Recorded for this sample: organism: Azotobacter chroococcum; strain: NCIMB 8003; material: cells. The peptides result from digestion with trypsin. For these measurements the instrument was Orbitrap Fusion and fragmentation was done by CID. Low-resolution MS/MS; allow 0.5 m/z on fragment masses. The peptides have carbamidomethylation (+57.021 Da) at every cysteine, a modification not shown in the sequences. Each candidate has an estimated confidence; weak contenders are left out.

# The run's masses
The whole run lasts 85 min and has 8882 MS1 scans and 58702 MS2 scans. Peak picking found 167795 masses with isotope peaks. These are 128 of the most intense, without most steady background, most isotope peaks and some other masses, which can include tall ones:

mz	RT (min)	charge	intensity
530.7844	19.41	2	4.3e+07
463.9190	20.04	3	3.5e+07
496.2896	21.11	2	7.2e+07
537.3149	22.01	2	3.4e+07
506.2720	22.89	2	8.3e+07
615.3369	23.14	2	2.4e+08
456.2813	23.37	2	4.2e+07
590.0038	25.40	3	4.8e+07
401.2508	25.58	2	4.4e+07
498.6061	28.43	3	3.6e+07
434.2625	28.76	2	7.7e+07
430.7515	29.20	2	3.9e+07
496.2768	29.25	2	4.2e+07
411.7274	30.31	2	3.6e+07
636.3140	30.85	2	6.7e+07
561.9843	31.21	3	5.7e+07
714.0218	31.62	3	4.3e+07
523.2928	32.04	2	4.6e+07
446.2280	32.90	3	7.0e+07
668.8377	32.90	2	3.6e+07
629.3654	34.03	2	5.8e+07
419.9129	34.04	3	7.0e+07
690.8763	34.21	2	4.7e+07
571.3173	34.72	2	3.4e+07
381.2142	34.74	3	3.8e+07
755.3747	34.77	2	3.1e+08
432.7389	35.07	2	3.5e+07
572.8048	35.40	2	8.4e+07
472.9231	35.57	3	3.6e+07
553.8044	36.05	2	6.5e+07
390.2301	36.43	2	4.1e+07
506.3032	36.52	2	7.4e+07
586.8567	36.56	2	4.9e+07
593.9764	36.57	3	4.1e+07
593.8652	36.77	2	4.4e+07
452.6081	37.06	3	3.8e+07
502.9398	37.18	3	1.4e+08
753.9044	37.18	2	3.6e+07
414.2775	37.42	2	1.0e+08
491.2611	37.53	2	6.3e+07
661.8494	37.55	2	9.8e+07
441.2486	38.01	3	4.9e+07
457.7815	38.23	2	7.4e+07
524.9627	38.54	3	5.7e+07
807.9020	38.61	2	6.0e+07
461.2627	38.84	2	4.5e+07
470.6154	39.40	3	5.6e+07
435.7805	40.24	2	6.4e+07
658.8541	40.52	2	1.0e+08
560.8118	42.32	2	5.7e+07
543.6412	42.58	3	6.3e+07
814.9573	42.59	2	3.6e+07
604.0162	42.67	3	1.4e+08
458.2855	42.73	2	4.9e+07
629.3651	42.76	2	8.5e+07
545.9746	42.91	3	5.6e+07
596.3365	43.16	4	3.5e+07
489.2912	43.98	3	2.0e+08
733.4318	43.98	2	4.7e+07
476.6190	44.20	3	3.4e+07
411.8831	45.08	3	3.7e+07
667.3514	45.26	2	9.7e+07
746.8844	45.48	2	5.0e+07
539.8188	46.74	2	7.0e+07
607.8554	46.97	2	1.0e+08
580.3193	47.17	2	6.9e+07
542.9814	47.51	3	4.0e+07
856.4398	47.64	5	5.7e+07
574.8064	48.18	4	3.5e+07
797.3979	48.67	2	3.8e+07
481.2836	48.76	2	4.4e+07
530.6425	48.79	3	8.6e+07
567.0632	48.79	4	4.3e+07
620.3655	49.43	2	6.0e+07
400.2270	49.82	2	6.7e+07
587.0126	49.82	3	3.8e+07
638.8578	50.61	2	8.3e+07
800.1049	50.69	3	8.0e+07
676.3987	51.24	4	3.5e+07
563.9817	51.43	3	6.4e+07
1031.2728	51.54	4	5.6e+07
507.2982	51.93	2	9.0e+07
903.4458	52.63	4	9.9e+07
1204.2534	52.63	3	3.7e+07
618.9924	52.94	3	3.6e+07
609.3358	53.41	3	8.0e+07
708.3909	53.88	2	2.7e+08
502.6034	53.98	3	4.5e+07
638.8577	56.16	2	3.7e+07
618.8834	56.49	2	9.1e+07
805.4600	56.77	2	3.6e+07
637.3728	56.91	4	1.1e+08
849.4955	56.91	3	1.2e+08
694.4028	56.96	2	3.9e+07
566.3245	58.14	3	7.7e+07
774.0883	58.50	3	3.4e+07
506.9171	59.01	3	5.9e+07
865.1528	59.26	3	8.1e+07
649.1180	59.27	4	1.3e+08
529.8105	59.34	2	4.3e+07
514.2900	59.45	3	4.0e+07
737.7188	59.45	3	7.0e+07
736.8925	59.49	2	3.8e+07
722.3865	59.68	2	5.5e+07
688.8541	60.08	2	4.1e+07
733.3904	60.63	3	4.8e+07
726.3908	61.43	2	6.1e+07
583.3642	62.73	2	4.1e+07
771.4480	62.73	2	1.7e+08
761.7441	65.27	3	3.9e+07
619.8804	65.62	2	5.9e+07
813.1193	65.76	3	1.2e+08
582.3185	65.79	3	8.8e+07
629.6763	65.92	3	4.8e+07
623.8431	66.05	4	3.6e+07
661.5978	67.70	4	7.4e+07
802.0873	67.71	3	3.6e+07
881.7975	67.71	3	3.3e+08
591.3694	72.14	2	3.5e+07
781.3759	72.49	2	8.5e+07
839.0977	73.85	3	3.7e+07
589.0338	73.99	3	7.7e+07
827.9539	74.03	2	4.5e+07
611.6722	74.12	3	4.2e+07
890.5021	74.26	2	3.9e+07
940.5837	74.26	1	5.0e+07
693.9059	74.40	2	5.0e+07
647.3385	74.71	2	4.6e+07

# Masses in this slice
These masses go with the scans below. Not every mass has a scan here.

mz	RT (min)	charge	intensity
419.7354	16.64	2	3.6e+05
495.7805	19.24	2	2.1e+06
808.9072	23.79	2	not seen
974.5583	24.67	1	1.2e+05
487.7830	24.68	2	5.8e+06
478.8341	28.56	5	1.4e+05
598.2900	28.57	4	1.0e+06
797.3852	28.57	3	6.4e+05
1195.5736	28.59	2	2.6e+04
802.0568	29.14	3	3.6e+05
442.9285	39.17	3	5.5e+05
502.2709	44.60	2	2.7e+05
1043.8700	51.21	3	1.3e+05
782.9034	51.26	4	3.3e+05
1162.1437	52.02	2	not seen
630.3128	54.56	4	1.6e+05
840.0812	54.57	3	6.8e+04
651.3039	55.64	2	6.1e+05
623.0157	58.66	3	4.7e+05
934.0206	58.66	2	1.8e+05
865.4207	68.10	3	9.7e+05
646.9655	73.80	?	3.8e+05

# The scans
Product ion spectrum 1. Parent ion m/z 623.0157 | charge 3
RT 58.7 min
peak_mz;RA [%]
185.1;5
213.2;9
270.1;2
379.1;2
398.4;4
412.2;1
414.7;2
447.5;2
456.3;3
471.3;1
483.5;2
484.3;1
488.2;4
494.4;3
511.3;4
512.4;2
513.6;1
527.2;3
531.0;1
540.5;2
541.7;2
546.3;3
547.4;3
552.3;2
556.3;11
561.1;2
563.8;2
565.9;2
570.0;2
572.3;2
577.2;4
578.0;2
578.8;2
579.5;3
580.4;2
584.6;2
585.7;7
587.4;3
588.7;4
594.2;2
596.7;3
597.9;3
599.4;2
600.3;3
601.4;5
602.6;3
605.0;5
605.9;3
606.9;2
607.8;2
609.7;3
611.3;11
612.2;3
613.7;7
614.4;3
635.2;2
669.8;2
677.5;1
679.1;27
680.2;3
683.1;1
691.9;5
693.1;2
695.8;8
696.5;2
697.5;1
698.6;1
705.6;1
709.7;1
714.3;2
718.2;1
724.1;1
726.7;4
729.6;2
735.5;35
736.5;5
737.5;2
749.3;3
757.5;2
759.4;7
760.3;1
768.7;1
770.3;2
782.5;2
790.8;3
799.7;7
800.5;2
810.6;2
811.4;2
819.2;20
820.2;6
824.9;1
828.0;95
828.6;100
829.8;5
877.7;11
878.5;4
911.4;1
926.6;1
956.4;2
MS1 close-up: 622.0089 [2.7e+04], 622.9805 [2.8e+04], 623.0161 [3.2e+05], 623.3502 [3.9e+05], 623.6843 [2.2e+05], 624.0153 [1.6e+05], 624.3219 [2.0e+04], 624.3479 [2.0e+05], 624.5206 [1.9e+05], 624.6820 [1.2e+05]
What it could be:
1. IVGQLTENALAHFAGTPK, probability 0.99
Ion assignments: 213.2: b_2, 398.4: b_4, 511.3: b_5, 679.1: y_13²⁺, 735.5: y_14²⁺, 757.5: y_7, 799.7: y_15²⁺, 819.2: y_16-H2O²⁺ or y_16-NH3²⁺, 828.0: y_16²⁺, 877.7: y_17²⁺

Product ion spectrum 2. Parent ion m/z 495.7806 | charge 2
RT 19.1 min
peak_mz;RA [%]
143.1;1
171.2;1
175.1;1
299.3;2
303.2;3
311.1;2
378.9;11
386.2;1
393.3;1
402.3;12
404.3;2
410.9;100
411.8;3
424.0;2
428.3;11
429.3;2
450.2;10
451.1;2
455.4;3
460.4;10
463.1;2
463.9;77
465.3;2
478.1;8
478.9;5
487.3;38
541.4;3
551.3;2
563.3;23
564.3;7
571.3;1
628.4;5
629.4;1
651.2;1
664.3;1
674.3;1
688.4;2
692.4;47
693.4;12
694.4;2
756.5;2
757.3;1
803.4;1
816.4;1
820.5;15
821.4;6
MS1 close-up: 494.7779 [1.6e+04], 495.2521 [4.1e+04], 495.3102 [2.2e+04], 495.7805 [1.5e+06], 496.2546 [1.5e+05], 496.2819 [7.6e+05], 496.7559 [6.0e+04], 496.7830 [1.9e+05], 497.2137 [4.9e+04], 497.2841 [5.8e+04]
What it could be:
1. AVKELM[Oxidation]QR, probability 0.99
Ion assignments: 175.1: y_1, 299.3: b_3, 303.2: y_2, 410.9: y_6²⁺, 428.3: b_4, 429.3: b_4 M+1, 450.2: y_3, 451.1: y_3 M+1, 460.4: y_7²⁺, 487.3: p-H2O²⁺, 541.4: b_5, 563.3: y_4, 564.3: y_4 M+1, 688.4: b_6, 692.4: y_5, 693.4: y_5 M+1, 820.5: y_6, 821.4: y_6 M+1

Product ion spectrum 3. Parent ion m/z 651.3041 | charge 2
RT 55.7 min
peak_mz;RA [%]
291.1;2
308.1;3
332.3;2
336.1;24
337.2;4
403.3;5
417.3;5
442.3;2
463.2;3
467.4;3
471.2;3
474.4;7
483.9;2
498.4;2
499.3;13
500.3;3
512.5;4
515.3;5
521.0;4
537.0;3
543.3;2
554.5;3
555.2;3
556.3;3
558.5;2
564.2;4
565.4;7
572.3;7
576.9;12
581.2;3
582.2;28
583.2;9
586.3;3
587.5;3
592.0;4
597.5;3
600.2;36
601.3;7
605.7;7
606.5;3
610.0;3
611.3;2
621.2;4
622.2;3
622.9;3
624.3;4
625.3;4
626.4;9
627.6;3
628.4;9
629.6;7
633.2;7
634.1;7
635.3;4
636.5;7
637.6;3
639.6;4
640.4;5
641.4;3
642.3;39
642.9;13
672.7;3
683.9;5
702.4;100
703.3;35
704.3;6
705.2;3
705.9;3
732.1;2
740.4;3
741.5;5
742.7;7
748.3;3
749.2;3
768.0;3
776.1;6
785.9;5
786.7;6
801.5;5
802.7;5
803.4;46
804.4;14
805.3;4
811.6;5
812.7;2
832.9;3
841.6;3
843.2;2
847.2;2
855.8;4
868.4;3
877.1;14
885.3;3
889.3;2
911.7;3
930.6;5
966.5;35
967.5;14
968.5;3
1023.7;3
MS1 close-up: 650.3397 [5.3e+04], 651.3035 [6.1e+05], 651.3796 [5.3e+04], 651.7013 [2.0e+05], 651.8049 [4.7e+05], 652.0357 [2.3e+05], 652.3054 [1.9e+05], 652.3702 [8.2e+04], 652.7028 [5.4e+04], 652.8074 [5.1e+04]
What it could be:
1. DGYYTPGMELR, probability 0.99
Ion assignments: 336.1: b_3, 417.3: y_3, 471.2: a_4, 499.3: b_4, 500.3: b_4 M+1, 582.2: b_5-H2O, 583.2: b_5-H2O M+1, 600.2: b_5, 601.3: b_5 M+1, 642.3: p-H2O²⁺, 702.4: y_6, 703.3: y_6 M+1, 803.4: y_7, 804.4: y_7 M+1, 885.3: b_8, 966.5: y_8, 967.5: y_8 M+1

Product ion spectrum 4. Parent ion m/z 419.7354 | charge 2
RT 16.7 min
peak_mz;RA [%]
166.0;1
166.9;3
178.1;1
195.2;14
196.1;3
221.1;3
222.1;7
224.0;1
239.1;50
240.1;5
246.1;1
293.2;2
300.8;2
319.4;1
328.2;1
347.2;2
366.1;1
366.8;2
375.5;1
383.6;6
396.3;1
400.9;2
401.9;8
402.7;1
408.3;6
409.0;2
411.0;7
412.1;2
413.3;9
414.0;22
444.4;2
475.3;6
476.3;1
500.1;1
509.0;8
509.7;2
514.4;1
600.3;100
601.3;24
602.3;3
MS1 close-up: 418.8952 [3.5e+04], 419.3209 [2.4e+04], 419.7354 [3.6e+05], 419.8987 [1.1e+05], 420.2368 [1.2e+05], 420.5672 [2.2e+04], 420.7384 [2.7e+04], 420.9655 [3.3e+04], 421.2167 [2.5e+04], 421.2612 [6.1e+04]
What it could be: unidentified

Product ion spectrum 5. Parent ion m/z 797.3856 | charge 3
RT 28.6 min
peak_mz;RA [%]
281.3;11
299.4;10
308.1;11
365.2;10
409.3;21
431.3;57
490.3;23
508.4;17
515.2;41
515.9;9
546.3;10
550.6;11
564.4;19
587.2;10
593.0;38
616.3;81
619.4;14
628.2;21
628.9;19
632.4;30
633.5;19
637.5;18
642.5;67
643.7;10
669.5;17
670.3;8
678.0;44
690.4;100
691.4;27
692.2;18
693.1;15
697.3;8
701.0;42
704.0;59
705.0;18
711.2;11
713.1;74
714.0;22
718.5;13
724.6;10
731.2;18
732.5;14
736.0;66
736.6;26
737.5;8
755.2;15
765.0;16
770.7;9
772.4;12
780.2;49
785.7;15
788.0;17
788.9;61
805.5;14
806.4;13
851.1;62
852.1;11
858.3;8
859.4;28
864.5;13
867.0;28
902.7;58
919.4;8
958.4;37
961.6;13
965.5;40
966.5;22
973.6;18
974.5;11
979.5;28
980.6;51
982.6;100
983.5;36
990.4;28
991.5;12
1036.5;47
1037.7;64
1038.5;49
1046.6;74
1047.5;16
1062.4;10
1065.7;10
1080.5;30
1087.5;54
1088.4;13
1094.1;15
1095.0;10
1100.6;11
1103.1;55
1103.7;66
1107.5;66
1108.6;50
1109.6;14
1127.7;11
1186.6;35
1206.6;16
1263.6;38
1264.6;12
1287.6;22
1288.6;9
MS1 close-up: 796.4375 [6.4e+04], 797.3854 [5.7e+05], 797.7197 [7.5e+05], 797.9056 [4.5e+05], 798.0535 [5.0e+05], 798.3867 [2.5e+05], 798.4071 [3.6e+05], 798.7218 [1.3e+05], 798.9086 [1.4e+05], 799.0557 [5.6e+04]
What it could be:
1. GKLQCANFAHGVAACDGSDKQR, probability 0.99
Ion assignments: 299.4: b_3, 409.3: b_4-H2O, 431.3: y_3, 546.3: y_4, 564.4: b_10²⁺, 587.2: b_5, 593.0: b_11²⁺, 632.4: y_12²⁺, 642.5: b_12²⁺, 678.0: b_13²⁺, 690.4: y_6, 691.4: y_6 M+1, 701.0: y_13²⁺, 736.6: y_14²⁺, 772.4: b_7, 805.5: y_7, 851.1: b_16²⁺, 867.0: y_16²⁺, 902.7: y_17²⁺, 919.4: b_8, 965.5: y_8, 966.5: y_8 M+1, 980.6: b_19²⁺, 982.6: y_18²⁺, 990.4: b_9, 991.5: b_9 M+1, 1036.5: y_9, 1046.6: y_19²⁺, 1103.1: y_20²⁺, 1107.5: y_10, 1127.7: b_10, 1206.6: y_11, 1263.6: y_12, 1264.6: y_12 M+1

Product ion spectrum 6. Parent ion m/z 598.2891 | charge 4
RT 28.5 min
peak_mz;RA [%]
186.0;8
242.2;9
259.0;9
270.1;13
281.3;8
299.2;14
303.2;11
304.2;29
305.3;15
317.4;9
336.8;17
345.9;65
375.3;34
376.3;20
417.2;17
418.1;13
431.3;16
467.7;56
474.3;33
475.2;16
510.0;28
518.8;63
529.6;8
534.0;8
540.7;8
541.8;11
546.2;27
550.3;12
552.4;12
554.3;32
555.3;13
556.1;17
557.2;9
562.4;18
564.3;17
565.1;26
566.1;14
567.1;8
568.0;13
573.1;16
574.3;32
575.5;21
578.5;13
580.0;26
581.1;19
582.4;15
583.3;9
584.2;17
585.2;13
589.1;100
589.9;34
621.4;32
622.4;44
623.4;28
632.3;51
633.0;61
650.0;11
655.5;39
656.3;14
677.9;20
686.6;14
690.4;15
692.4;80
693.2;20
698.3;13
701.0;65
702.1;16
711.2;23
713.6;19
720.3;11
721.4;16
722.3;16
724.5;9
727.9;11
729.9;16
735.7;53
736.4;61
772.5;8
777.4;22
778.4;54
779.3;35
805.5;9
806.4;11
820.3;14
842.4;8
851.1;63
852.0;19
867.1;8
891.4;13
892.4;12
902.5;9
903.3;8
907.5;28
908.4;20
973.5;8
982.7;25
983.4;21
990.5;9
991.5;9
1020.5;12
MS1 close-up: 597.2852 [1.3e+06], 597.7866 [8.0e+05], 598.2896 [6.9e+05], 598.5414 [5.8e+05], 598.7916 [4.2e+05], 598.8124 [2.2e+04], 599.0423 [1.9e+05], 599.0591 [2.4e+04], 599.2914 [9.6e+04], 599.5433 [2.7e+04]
The same neutral mass as scan 5, in a different charge state and at about the same time. Recurring here: that scan's y_4, y_6, y_7, y_12²⁺, y_13²⁺, y_14²⁺, y_16²⁺ and y_18²⁺.
What it could be:
1. GKLQCANFAHGVAACDGSDKQR, probability 0.99
Ion assignments: 186.0: b_2, 299.2: b_3, 303.2: y_2, 345.9: y_6²⁺, 431.3: y_3, 467.7: y_13³⁺, 518.8: y_9²⁺, 529.6: b_15³⁺, 546.2: y_4, 554.3: y_10²⁺, 564.3: b_10²⁺, 632.3: y_12²⁺, 655.5: y_18³⁺, 677.9: b_13²⁺, 690.4: y_6, 701.0: y_13²⁺, 713.6: b_14²⁺, 736.4: y_14²⁺, 772.5: b_7, 778.4: y_21³⁺, 805.5: y_7, 851.1: b_16²⁺, 867.1: y_16²⁺, 902.5: y_17²⁺ or b_8-NH3, 973.5: b_9-NH3 or y_18-H2O²⁺, 982.7: y_18²⁺, 990.5: b_9

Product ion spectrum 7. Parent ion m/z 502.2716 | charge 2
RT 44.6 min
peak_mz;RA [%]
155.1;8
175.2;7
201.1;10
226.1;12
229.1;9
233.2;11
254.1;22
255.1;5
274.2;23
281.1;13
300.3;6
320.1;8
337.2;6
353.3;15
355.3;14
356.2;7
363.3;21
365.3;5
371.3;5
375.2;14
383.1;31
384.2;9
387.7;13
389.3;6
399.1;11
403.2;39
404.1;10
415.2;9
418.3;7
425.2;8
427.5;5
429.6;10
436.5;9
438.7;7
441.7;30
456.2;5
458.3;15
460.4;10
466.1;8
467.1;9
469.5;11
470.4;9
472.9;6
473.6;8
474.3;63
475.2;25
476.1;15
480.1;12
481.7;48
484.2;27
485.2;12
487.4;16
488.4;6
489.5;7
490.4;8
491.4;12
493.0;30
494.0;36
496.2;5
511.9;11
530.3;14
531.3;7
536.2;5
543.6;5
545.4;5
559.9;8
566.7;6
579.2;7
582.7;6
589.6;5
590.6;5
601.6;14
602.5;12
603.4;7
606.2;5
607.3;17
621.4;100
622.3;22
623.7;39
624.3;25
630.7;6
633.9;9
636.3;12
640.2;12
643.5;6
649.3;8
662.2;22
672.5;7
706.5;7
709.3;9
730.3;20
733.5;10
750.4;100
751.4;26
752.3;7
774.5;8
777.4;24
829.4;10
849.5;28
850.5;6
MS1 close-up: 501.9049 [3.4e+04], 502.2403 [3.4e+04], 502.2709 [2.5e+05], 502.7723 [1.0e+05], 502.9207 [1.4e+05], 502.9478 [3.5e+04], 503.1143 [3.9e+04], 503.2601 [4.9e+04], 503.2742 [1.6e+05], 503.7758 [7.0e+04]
What it could be:
1. GPVEFAEVR, probability 0.99
Ion assignments: 155.1: b_2, 175.2: y_1, 226.1: a_3, 254.1: b_3, 274.2: y_2, 365.3: b_4-H2O, 383.1: b_4, 384.2: b_4 M+1, 403.2: y_3, 404.1: y_3 M+1, 425.2: y_7²⁺, 456.2: y_4-H2O, 474.3: y_4, 475.2: y_4 M+1, 493.0: p-H2O²⁺, 530.3: b_5, 621.4: y_5, 622.3: y_5 M+1, 730.3: b_7, 750.4: y_6, 751.4: y_6 M+1, 829.4: b_8, 849.5: y_7, 850.5: y_7 M+1

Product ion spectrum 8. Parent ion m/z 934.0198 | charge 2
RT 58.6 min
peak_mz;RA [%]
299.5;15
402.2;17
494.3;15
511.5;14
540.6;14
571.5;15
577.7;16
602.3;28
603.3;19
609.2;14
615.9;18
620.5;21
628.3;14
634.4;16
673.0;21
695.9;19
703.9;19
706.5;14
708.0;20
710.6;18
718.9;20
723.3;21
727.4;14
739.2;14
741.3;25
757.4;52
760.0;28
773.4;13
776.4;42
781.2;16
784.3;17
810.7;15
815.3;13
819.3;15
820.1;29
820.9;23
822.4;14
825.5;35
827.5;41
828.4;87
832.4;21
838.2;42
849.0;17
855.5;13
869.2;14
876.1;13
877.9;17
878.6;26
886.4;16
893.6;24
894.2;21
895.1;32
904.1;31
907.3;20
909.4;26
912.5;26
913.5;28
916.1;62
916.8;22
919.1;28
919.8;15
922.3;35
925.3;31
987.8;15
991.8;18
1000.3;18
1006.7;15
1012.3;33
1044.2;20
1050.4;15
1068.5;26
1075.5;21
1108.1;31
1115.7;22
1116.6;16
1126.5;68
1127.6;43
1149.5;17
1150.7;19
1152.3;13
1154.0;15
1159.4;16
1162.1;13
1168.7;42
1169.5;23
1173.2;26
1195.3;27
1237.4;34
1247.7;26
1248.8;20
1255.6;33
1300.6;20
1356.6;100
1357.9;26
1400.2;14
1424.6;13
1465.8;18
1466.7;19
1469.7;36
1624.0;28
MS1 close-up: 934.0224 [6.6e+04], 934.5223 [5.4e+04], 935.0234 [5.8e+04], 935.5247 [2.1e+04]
What it could be:
1. IVGQLTENALAHFAGTPK, probability 0.99
Ion assignments: 402.2: y_4, 494.3: b_5-NH3, 628.3: y_12²⁺, 723.3: b_7-H2O, 741.3: b_7, 757.4: y_7, 828.4: y_8, 855.5: b_8, 909.4: b_9-NH3, 925.3: p-H2O²⁺, 1126.5: y_11, 1127.6: y_11 M+1, 1247.7: b_12, 1248.8: b_12 M+1, 1255.6: y_12, 1356.6: y_13, 1465.8: b_14, 1466.7: b_14 M+1, 1469.7: y_14

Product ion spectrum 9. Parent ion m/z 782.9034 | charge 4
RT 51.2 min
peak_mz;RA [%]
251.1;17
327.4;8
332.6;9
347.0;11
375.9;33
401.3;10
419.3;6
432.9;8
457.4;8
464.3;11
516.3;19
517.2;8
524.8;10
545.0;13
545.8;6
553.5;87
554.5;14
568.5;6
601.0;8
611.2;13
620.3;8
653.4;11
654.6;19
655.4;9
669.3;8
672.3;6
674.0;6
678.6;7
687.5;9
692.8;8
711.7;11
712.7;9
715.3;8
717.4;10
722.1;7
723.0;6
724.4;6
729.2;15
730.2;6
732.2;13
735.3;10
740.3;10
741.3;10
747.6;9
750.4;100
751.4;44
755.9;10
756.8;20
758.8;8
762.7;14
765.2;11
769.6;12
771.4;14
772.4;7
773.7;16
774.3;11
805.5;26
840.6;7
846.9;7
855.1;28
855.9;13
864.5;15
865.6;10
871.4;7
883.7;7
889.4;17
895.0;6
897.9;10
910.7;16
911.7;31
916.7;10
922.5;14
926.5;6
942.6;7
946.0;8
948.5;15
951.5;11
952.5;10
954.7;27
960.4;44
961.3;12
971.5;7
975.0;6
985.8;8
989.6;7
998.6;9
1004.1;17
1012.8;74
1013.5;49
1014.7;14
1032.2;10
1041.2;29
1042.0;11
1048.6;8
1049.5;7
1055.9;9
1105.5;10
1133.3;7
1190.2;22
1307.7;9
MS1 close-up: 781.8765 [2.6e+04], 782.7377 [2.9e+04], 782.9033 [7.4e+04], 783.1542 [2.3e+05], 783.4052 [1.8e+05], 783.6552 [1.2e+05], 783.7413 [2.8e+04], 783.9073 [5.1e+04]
What it could be:
1. HLNVFEGEQVNRGEVISDGPSNPHDILR, probability 0.99
Ion assignments: 251.1: b_2, 327.4: y_5²⁺, 375.9: y_6²⁺, 401.3: y_3, 432.9: y_7²⁺, 464.3: b_4, 516.3: y_4, 517.2: y_4 M+1, 524.8: y_9²⁺, 553.5: y_10²⁺, 611.2: b_5, 653.4: y_5, 654.6: y_12²⁺, 735.3: y_20³⁺, 740.3: b_6, 750.4: y_6, 751.4: y_6 M+1, 805.5: b_14²⁺, 855.1: b_15²⁺, 864.5: y_7, 865.6: y_7 M+1, 889.4: y_24³⁺, 911.7: b_16²⁺, 926.5: b_8, 946.0: b_17-H2O²⁺, 951.5: y_8, 960.4: y_26³⁺, 1012.8: b_18²⁺, 1032.2: b_19-H2O²⁺, 1041.2: b_19²⁺, 1048.6: y_9, 1105.5: y_10, 1133.3: b_21²⁺, 1190.2: b_22²⁺, 1307.7: y_12

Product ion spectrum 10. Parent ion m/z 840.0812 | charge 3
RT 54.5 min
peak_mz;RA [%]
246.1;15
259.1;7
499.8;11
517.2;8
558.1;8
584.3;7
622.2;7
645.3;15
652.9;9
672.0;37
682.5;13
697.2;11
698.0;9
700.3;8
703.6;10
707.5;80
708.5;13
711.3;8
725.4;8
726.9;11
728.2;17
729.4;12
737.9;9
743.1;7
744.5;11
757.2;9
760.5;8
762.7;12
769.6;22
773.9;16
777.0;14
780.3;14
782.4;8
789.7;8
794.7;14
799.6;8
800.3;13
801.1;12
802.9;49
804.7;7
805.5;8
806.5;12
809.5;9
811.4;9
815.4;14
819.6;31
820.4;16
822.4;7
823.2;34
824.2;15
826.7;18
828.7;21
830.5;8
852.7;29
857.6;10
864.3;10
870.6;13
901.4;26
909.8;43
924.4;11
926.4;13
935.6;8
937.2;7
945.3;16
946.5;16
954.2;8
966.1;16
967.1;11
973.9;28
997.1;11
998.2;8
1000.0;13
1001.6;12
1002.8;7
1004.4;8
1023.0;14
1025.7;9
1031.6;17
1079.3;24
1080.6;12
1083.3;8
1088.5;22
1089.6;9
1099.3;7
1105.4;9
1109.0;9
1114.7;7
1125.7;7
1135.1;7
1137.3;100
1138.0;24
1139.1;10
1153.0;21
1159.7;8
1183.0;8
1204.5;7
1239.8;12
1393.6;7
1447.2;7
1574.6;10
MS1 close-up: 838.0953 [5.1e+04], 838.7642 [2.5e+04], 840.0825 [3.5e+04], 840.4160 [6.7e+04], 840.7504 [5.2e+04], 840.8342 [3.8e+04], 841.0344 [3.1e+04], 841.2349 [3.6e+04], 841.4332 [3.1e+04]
What it could be:
1. TLENGGKDWFNPADVEVERDAR, probability 0.99
Ion assignments: 246.1: y_2, 259.1: y_4²⁺, 517.2: y_4, 700.3: b_7, 773.9: b_14²⁺, 815.4: b_8, 823.2: b_15²⁺, 852.7: y_14²⁺, 909.8: y_15²⁺, 937.2: b_17²⁺, 973.9: y_16²⁺, 1001.6: b_18²⁺ or b_9, 1088.5: y_9, 1089.6: y_9 M+1, 1137.3: b_20²⁺, 1159.7: y_10

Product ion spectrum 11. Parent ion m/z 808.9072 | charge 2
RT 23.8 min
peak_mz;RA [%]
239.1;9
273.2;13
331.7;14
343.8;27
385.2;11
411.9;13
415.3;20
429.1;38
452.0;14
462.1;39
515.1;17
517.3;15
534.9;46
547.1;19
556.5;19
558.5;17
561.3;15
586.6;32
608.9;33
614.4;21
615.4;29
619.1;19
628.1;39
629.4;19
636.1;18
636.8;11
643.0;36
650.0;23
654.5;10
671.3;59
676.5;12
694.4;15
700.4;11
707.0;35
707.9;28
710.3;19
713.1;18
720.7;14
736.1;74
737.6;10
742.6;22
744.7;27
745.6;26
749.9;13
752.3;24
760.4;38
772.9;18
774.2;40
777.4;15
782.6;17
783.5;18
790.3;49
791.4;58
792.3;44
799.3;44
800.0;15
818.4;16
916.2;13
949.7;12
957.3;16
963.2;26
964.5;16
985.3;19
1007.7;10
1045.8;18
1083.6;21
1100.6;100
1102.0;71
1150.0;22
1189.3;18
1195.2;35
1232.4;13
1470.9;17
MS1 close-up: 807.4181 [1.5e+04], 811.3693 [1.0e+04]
What it could be:
1. SGMLKHYEGGKPGGAQ, probability 0.98
Ion assignments: 429.1: y_5, 517.3: b_5, 614.4: y_7, 671.3: y_8, 700.4: b_14²⁺, 736.1: b_15²⁺, 800.0: p-H2O²⁺, 963.2: y_10, 985.3: b_9-H2O, 1100.6: y_11, 1470.9: b_15

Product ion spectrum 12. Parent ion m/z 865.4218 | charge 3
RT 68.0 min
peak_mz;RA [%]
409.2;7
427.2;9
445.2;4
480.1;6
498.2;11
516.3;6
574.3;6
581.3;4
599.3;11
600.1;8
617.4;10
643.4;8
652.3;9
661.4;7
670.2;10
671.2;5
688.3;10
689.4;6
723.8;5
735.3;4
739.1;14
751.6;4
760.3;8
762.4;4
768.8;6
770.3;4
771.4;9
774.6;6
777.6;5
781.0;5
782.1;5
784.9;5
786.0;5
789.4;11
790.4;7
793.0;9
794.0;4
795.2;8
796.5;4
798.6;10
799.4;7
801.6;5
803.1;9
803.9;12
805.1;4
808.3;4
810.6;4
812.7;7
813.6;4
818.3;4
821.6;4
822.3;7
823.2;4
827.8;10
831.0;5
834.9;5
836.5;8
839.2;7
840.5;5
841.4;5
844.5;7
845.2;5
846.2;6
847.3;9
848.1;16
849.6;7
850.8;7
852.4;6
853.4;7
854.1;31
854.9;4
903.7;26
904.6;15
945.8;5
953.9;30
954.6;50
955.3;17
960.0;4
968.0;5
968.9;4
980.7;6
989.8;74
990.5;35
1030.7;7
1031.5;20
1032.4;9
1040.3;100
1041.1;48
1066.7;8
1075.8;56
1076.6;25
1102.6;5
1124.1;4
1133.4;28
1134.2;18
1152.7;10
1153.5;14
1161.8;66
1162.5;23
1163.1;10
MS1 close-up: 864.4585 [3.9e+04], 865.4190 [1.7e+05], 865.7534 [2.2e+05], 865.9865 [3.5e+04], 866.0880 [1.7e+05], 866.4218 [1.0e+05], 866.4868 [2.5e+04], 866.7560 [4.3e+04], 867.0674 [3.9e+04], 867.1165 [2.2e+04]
What it could be:
1. GGSAGDATATSIEGVFAAGDVADHVYR, probability 0.99
Ion assignments: 427.2: b_6-H2O, 445.2: b_6, 498.2: b_7-H2O, 516.3: b_7, 574.3: y_4, 599.3: b_8-H2O, 617.4: b_8, 688.3: b_9, 739.1: y_14²⁺, 771.4: b_10-H2O, 789.4: b_10, 790.4: b_10 M+1, 798.6: y_24³⁺, 827.8: y_25³⁺, 903.7: y_17²⁺, 953.9: y_18²⁺ or b_22²⁺, 989.8: y_19²⁺, 1031.5: y_9, 1032.4: y_9 M+1, 1040.3: y_20²⁺, 1075.8: y_21²⁺, 1102.6: y_10, 1133.4: y_22²⁺, 1152.7: y_23-H2O²⁺, 1161.8: y_23²⁺

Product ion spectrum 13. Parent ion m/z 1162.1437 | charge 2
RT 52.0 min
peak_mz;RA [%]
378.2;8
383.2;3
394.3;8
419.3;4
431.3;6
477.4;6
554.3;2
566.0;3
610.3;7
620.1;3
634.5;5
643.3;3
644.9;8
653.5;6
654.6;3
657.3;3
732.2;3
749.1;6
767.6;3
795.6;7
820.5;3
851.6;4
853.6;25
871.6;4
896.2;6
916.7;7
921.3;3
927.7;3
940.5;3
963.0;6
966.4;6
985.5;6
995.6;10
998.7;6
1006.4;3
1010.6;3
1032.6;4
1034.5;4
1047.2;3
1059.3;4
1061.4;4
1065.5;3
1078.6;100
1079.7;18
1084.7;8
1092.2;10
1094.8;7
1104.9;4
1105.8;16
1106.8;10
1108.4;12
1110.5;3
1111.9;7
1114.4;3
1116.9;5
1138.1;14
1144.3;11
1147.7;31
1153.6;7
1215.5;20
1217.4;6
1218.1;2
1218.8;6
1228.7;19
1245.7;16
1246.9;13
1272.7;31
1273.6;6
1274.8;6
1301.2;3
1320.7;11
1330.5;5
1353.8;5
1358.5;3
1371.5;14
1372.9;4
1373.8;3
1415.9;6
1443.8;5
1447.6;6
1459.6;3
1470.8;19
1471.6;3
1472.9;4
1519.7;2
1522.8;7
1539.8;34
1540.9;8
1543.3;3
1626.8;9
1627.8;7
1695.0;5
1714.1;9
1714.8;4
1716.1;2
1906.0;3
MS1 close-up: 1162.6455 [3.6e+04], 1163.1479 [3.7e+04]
What it could be:
1. IVGNILSSPAVGHPQPLNEQPR, probability 0.99
Ion assignments: 383.2: y_3-NH3, 610.3: b_6, 643.3: y_5, 767.6: b_8-NH3, 853.6: y_7 or a_9, 1034.5: b_11-NH3, 1078.6: y_9, 1079.7: y_9 M+1, 1105.8: y_21²⁺, 1215.5: y_10, 1228.7: b_13-NH3, 1245.7: b_13, 1246.9: b_13 M+1, 1272.7: y_11, 1273.6: y_11 M+1, 1353.8: y_12-H2O, 1470.8: b_15, 1522.8: y_14-NH3, 1539.8: y_14, 1540.9: y_14 M+1, 1626.8: y_15, 1627.8: y_15 M+1, 1714.1: y_16, 1906.0: b_19-H2O

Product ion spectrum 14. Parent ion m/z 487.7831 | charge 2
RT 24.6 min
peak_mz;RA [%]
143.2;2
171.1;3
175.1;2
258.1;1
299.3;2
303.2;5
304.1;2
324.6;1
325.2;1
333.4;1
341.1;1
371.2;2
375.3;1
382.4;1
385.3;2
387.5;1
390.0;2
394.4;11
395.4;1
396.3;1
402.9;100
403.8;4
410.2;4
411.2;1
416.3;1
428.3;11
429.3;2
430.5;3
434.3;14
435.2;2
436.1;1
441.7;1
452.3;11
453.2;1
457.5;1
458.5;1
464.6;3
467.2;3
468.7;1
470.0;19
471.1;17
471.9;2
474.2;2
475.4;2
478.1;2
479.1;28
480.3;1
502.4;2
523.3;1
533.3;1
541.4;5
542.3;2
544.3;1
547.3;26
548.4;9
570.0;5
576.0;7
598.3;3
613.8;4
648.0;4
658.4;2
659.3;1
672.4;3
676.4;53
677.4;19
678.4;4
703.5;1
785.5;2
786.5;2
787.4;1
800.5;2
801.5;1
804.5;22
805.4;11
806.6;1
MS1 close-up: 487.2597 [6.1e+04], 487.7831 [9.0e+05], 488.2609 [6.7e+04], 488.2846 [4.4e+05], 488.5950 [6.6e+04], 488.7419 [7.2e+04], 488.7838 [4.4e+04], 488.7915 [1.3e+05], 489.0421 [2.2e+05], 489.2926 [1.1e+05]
Against scan 2, this peptide measures about 16.00 Da lighter. Shared peaks include that scan's b_3, b_4, b_5, y_1 and y_2. Moved by the same mass: that scan's b_6 to 672.4, y_3 to 434.3, y_4 to 547.3, y_5 to 676.4, y_6 to 804.5.
What it could be:
1. AVKELMQR, probability 0.99
Ion assignments: 171.1: b_2, 175.1: y_1, 299.3: b_3, 303.2: y_2, 402.9: y_6²⁺, 410.2: b_4-H2O, 428.3: b_4, 429.3: b_4 M+1, 434.3: y_3, 435.2: y_3 M+1, 452.3: y_7²⁺, 479.1: p-H2O²⁺, 541.4: b_5, 542.3: b_5 M+1, 547.3: y_4, 548.4: y_4 M+1, 658.4: y_5-H2O, 672.4: b_6, 676.4: y_5, 677.4: y_5 M+1, 786.5: y_6-H2O, 804.5: y_6, 805.4: y_6 M+1

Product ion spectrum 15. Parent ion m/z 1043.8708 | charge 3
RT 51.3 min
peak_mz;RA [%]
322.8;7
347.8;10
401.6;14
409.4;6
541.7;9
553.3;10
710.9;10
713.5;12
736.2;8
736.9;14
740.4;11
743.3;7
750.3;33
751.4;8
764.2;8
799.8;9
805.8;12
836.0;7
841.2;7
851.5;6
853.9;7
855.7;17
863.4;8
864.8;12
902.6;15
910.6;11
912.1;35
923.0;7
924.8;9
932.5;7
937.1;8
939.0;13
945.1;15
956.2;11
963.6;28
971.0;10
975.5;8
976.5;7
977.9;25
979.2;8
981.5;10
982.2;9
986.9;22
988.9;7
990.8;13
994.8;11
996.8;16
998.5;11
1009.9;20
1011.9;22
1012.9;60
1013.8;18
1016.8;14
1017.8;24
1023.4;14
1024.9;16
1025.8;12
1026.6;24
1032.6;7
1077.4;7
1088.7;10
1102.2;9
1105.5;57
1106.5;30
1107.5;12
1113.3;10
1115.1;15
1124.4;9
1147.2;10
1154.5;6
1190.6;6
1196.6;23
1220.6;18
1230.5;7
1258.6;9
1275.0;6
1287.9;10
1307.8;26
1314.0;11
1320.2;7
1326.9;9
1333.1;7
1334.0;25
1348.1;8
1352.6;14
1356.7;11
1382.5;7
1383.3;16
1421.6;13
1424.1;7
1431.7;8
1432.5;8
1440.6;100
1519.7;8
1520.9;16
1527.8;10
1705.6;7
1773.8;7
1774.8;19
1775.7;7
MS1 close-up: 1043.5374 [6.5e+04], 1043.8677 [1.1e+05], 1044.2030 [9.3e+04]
What it could be:
1. HLN[Deamidated]VFEGEQVNRGEVISDGPSNPHDILR, probability 0.50
2. HLNVFEGEQVN[Deamidated]RGEVISDGPSNPHDILR, probability 0.25
3. HLNVFEGEQ[Deamidated]VNRGEVISDGPSNPHDILR, probability 0.10
4. something unlisted, probability 0.15
Ion assignments (top candidate): 553.3: y_10²⁺, 710.9: y_13²⁺, 750.3: y_6, 751.4: y_6 M+1, 805.8: b_14²⁺, 853.9: y_16²⁺, 855.7: b_15²⁺, 910.6: b_25³⁺, 912.1: b_16²⁺, 1012.9: b_18²⁺, 1032.6: b_19-H2O²⁺, 1102.2: y_20²⁺, 1105.5: y_10, 1106.5: y_10 M+1, 1154.5: b_10, 1190.6: b_22²⁺, 1220.6: y_11, 1307.8: b_24²⁺ or y_12, 1333.1: y_24²⁺, 1382.5: y_25²⁺, 1421.6: b_26²⁺, 1440.6: y_26²⁺, 1519.7: y_14

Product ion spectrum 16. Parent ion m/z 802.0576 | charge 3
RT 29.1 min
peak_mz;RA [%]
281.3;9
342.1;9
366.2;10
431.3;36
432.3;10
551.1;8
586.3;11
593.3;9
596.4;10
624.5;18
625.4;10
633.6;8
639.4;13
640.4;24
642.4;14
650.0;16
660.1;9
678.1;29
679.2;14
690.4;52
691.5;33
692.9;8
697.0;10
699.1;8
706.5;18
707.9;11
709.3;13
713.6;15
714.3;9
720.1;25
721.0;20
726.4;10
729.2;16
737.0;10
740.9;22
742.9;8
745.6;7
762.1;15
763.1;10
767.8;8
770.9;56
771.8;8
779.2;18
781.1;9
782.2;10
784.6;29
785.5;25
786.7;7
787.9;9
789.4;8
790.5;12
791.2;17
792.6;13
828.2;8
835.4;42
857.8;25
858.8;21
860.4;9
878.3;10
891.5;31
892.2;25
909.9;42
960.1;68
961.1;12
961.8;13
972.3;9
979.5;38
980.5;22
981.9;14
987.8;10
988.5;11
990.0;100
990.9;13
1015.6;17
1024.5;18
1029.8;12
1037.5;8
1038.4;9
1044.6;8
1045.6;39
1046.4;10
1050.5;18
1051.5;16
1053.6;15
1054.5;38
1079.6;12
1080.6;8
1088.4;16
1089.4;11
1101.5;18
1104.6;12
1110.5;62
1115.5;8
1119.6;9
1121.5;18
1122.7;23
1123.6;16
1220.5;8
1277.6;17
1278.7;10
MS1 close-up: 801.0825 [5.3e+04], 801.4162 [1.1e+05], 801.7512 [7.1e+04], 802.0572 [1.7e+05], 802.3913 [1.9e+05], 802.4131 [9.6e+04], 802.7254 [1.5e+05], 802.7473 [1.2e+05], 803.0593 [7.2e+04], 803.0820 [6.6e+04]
What it could be: unknown

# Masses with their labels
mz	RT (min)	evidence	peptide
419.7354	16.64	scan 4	unknown
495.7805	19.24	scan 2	AVKELM[Oxidation]QR
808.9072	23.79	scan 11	SGMLKHYEGGKPGGAQ
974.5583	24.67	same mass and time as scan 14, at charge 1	AVKELMQR
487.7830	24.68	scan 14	AVKELMQR
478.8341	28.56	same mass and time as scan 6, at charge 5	GKLQCANFAHGVAACDGSDKQR
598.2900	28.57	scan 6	GKLQCANFAHGVAACDGSDKQR
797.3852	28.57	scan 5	GKLQCANFAHGVAACDGSDKQR
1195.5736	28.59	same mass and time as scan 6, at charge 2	GKLQCANFAHGVAACDGSDKQR
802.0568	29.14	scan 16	unknown
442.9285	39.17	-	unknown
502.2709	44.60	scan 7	GPVEFAEVR
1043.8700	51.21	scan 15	HLN[Deamidated]VFEGEQVNRGEVISDGPSNPHDILR (uncertain)
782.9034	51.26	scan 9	HLNVFEGEQVNRGEVISDGPSNPHDILR
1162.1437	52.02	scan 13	IVGNILSSPAVGHPQPLNEQPR
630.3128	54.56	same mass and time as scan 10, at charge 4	TLENGGKDWFNPADVEVERDAR
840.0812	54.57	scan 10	TLENGGKDWFNPADVEVERDAR
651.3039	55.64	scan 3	DGYYTPGMELR
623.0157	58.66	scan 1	IVGQLTENALAHFAGTPK
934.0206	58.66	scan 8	IVGQLTENALAHFAGTPK
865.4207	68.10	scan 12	GGSAGDATATSIEGVFAAGDVADHVYR
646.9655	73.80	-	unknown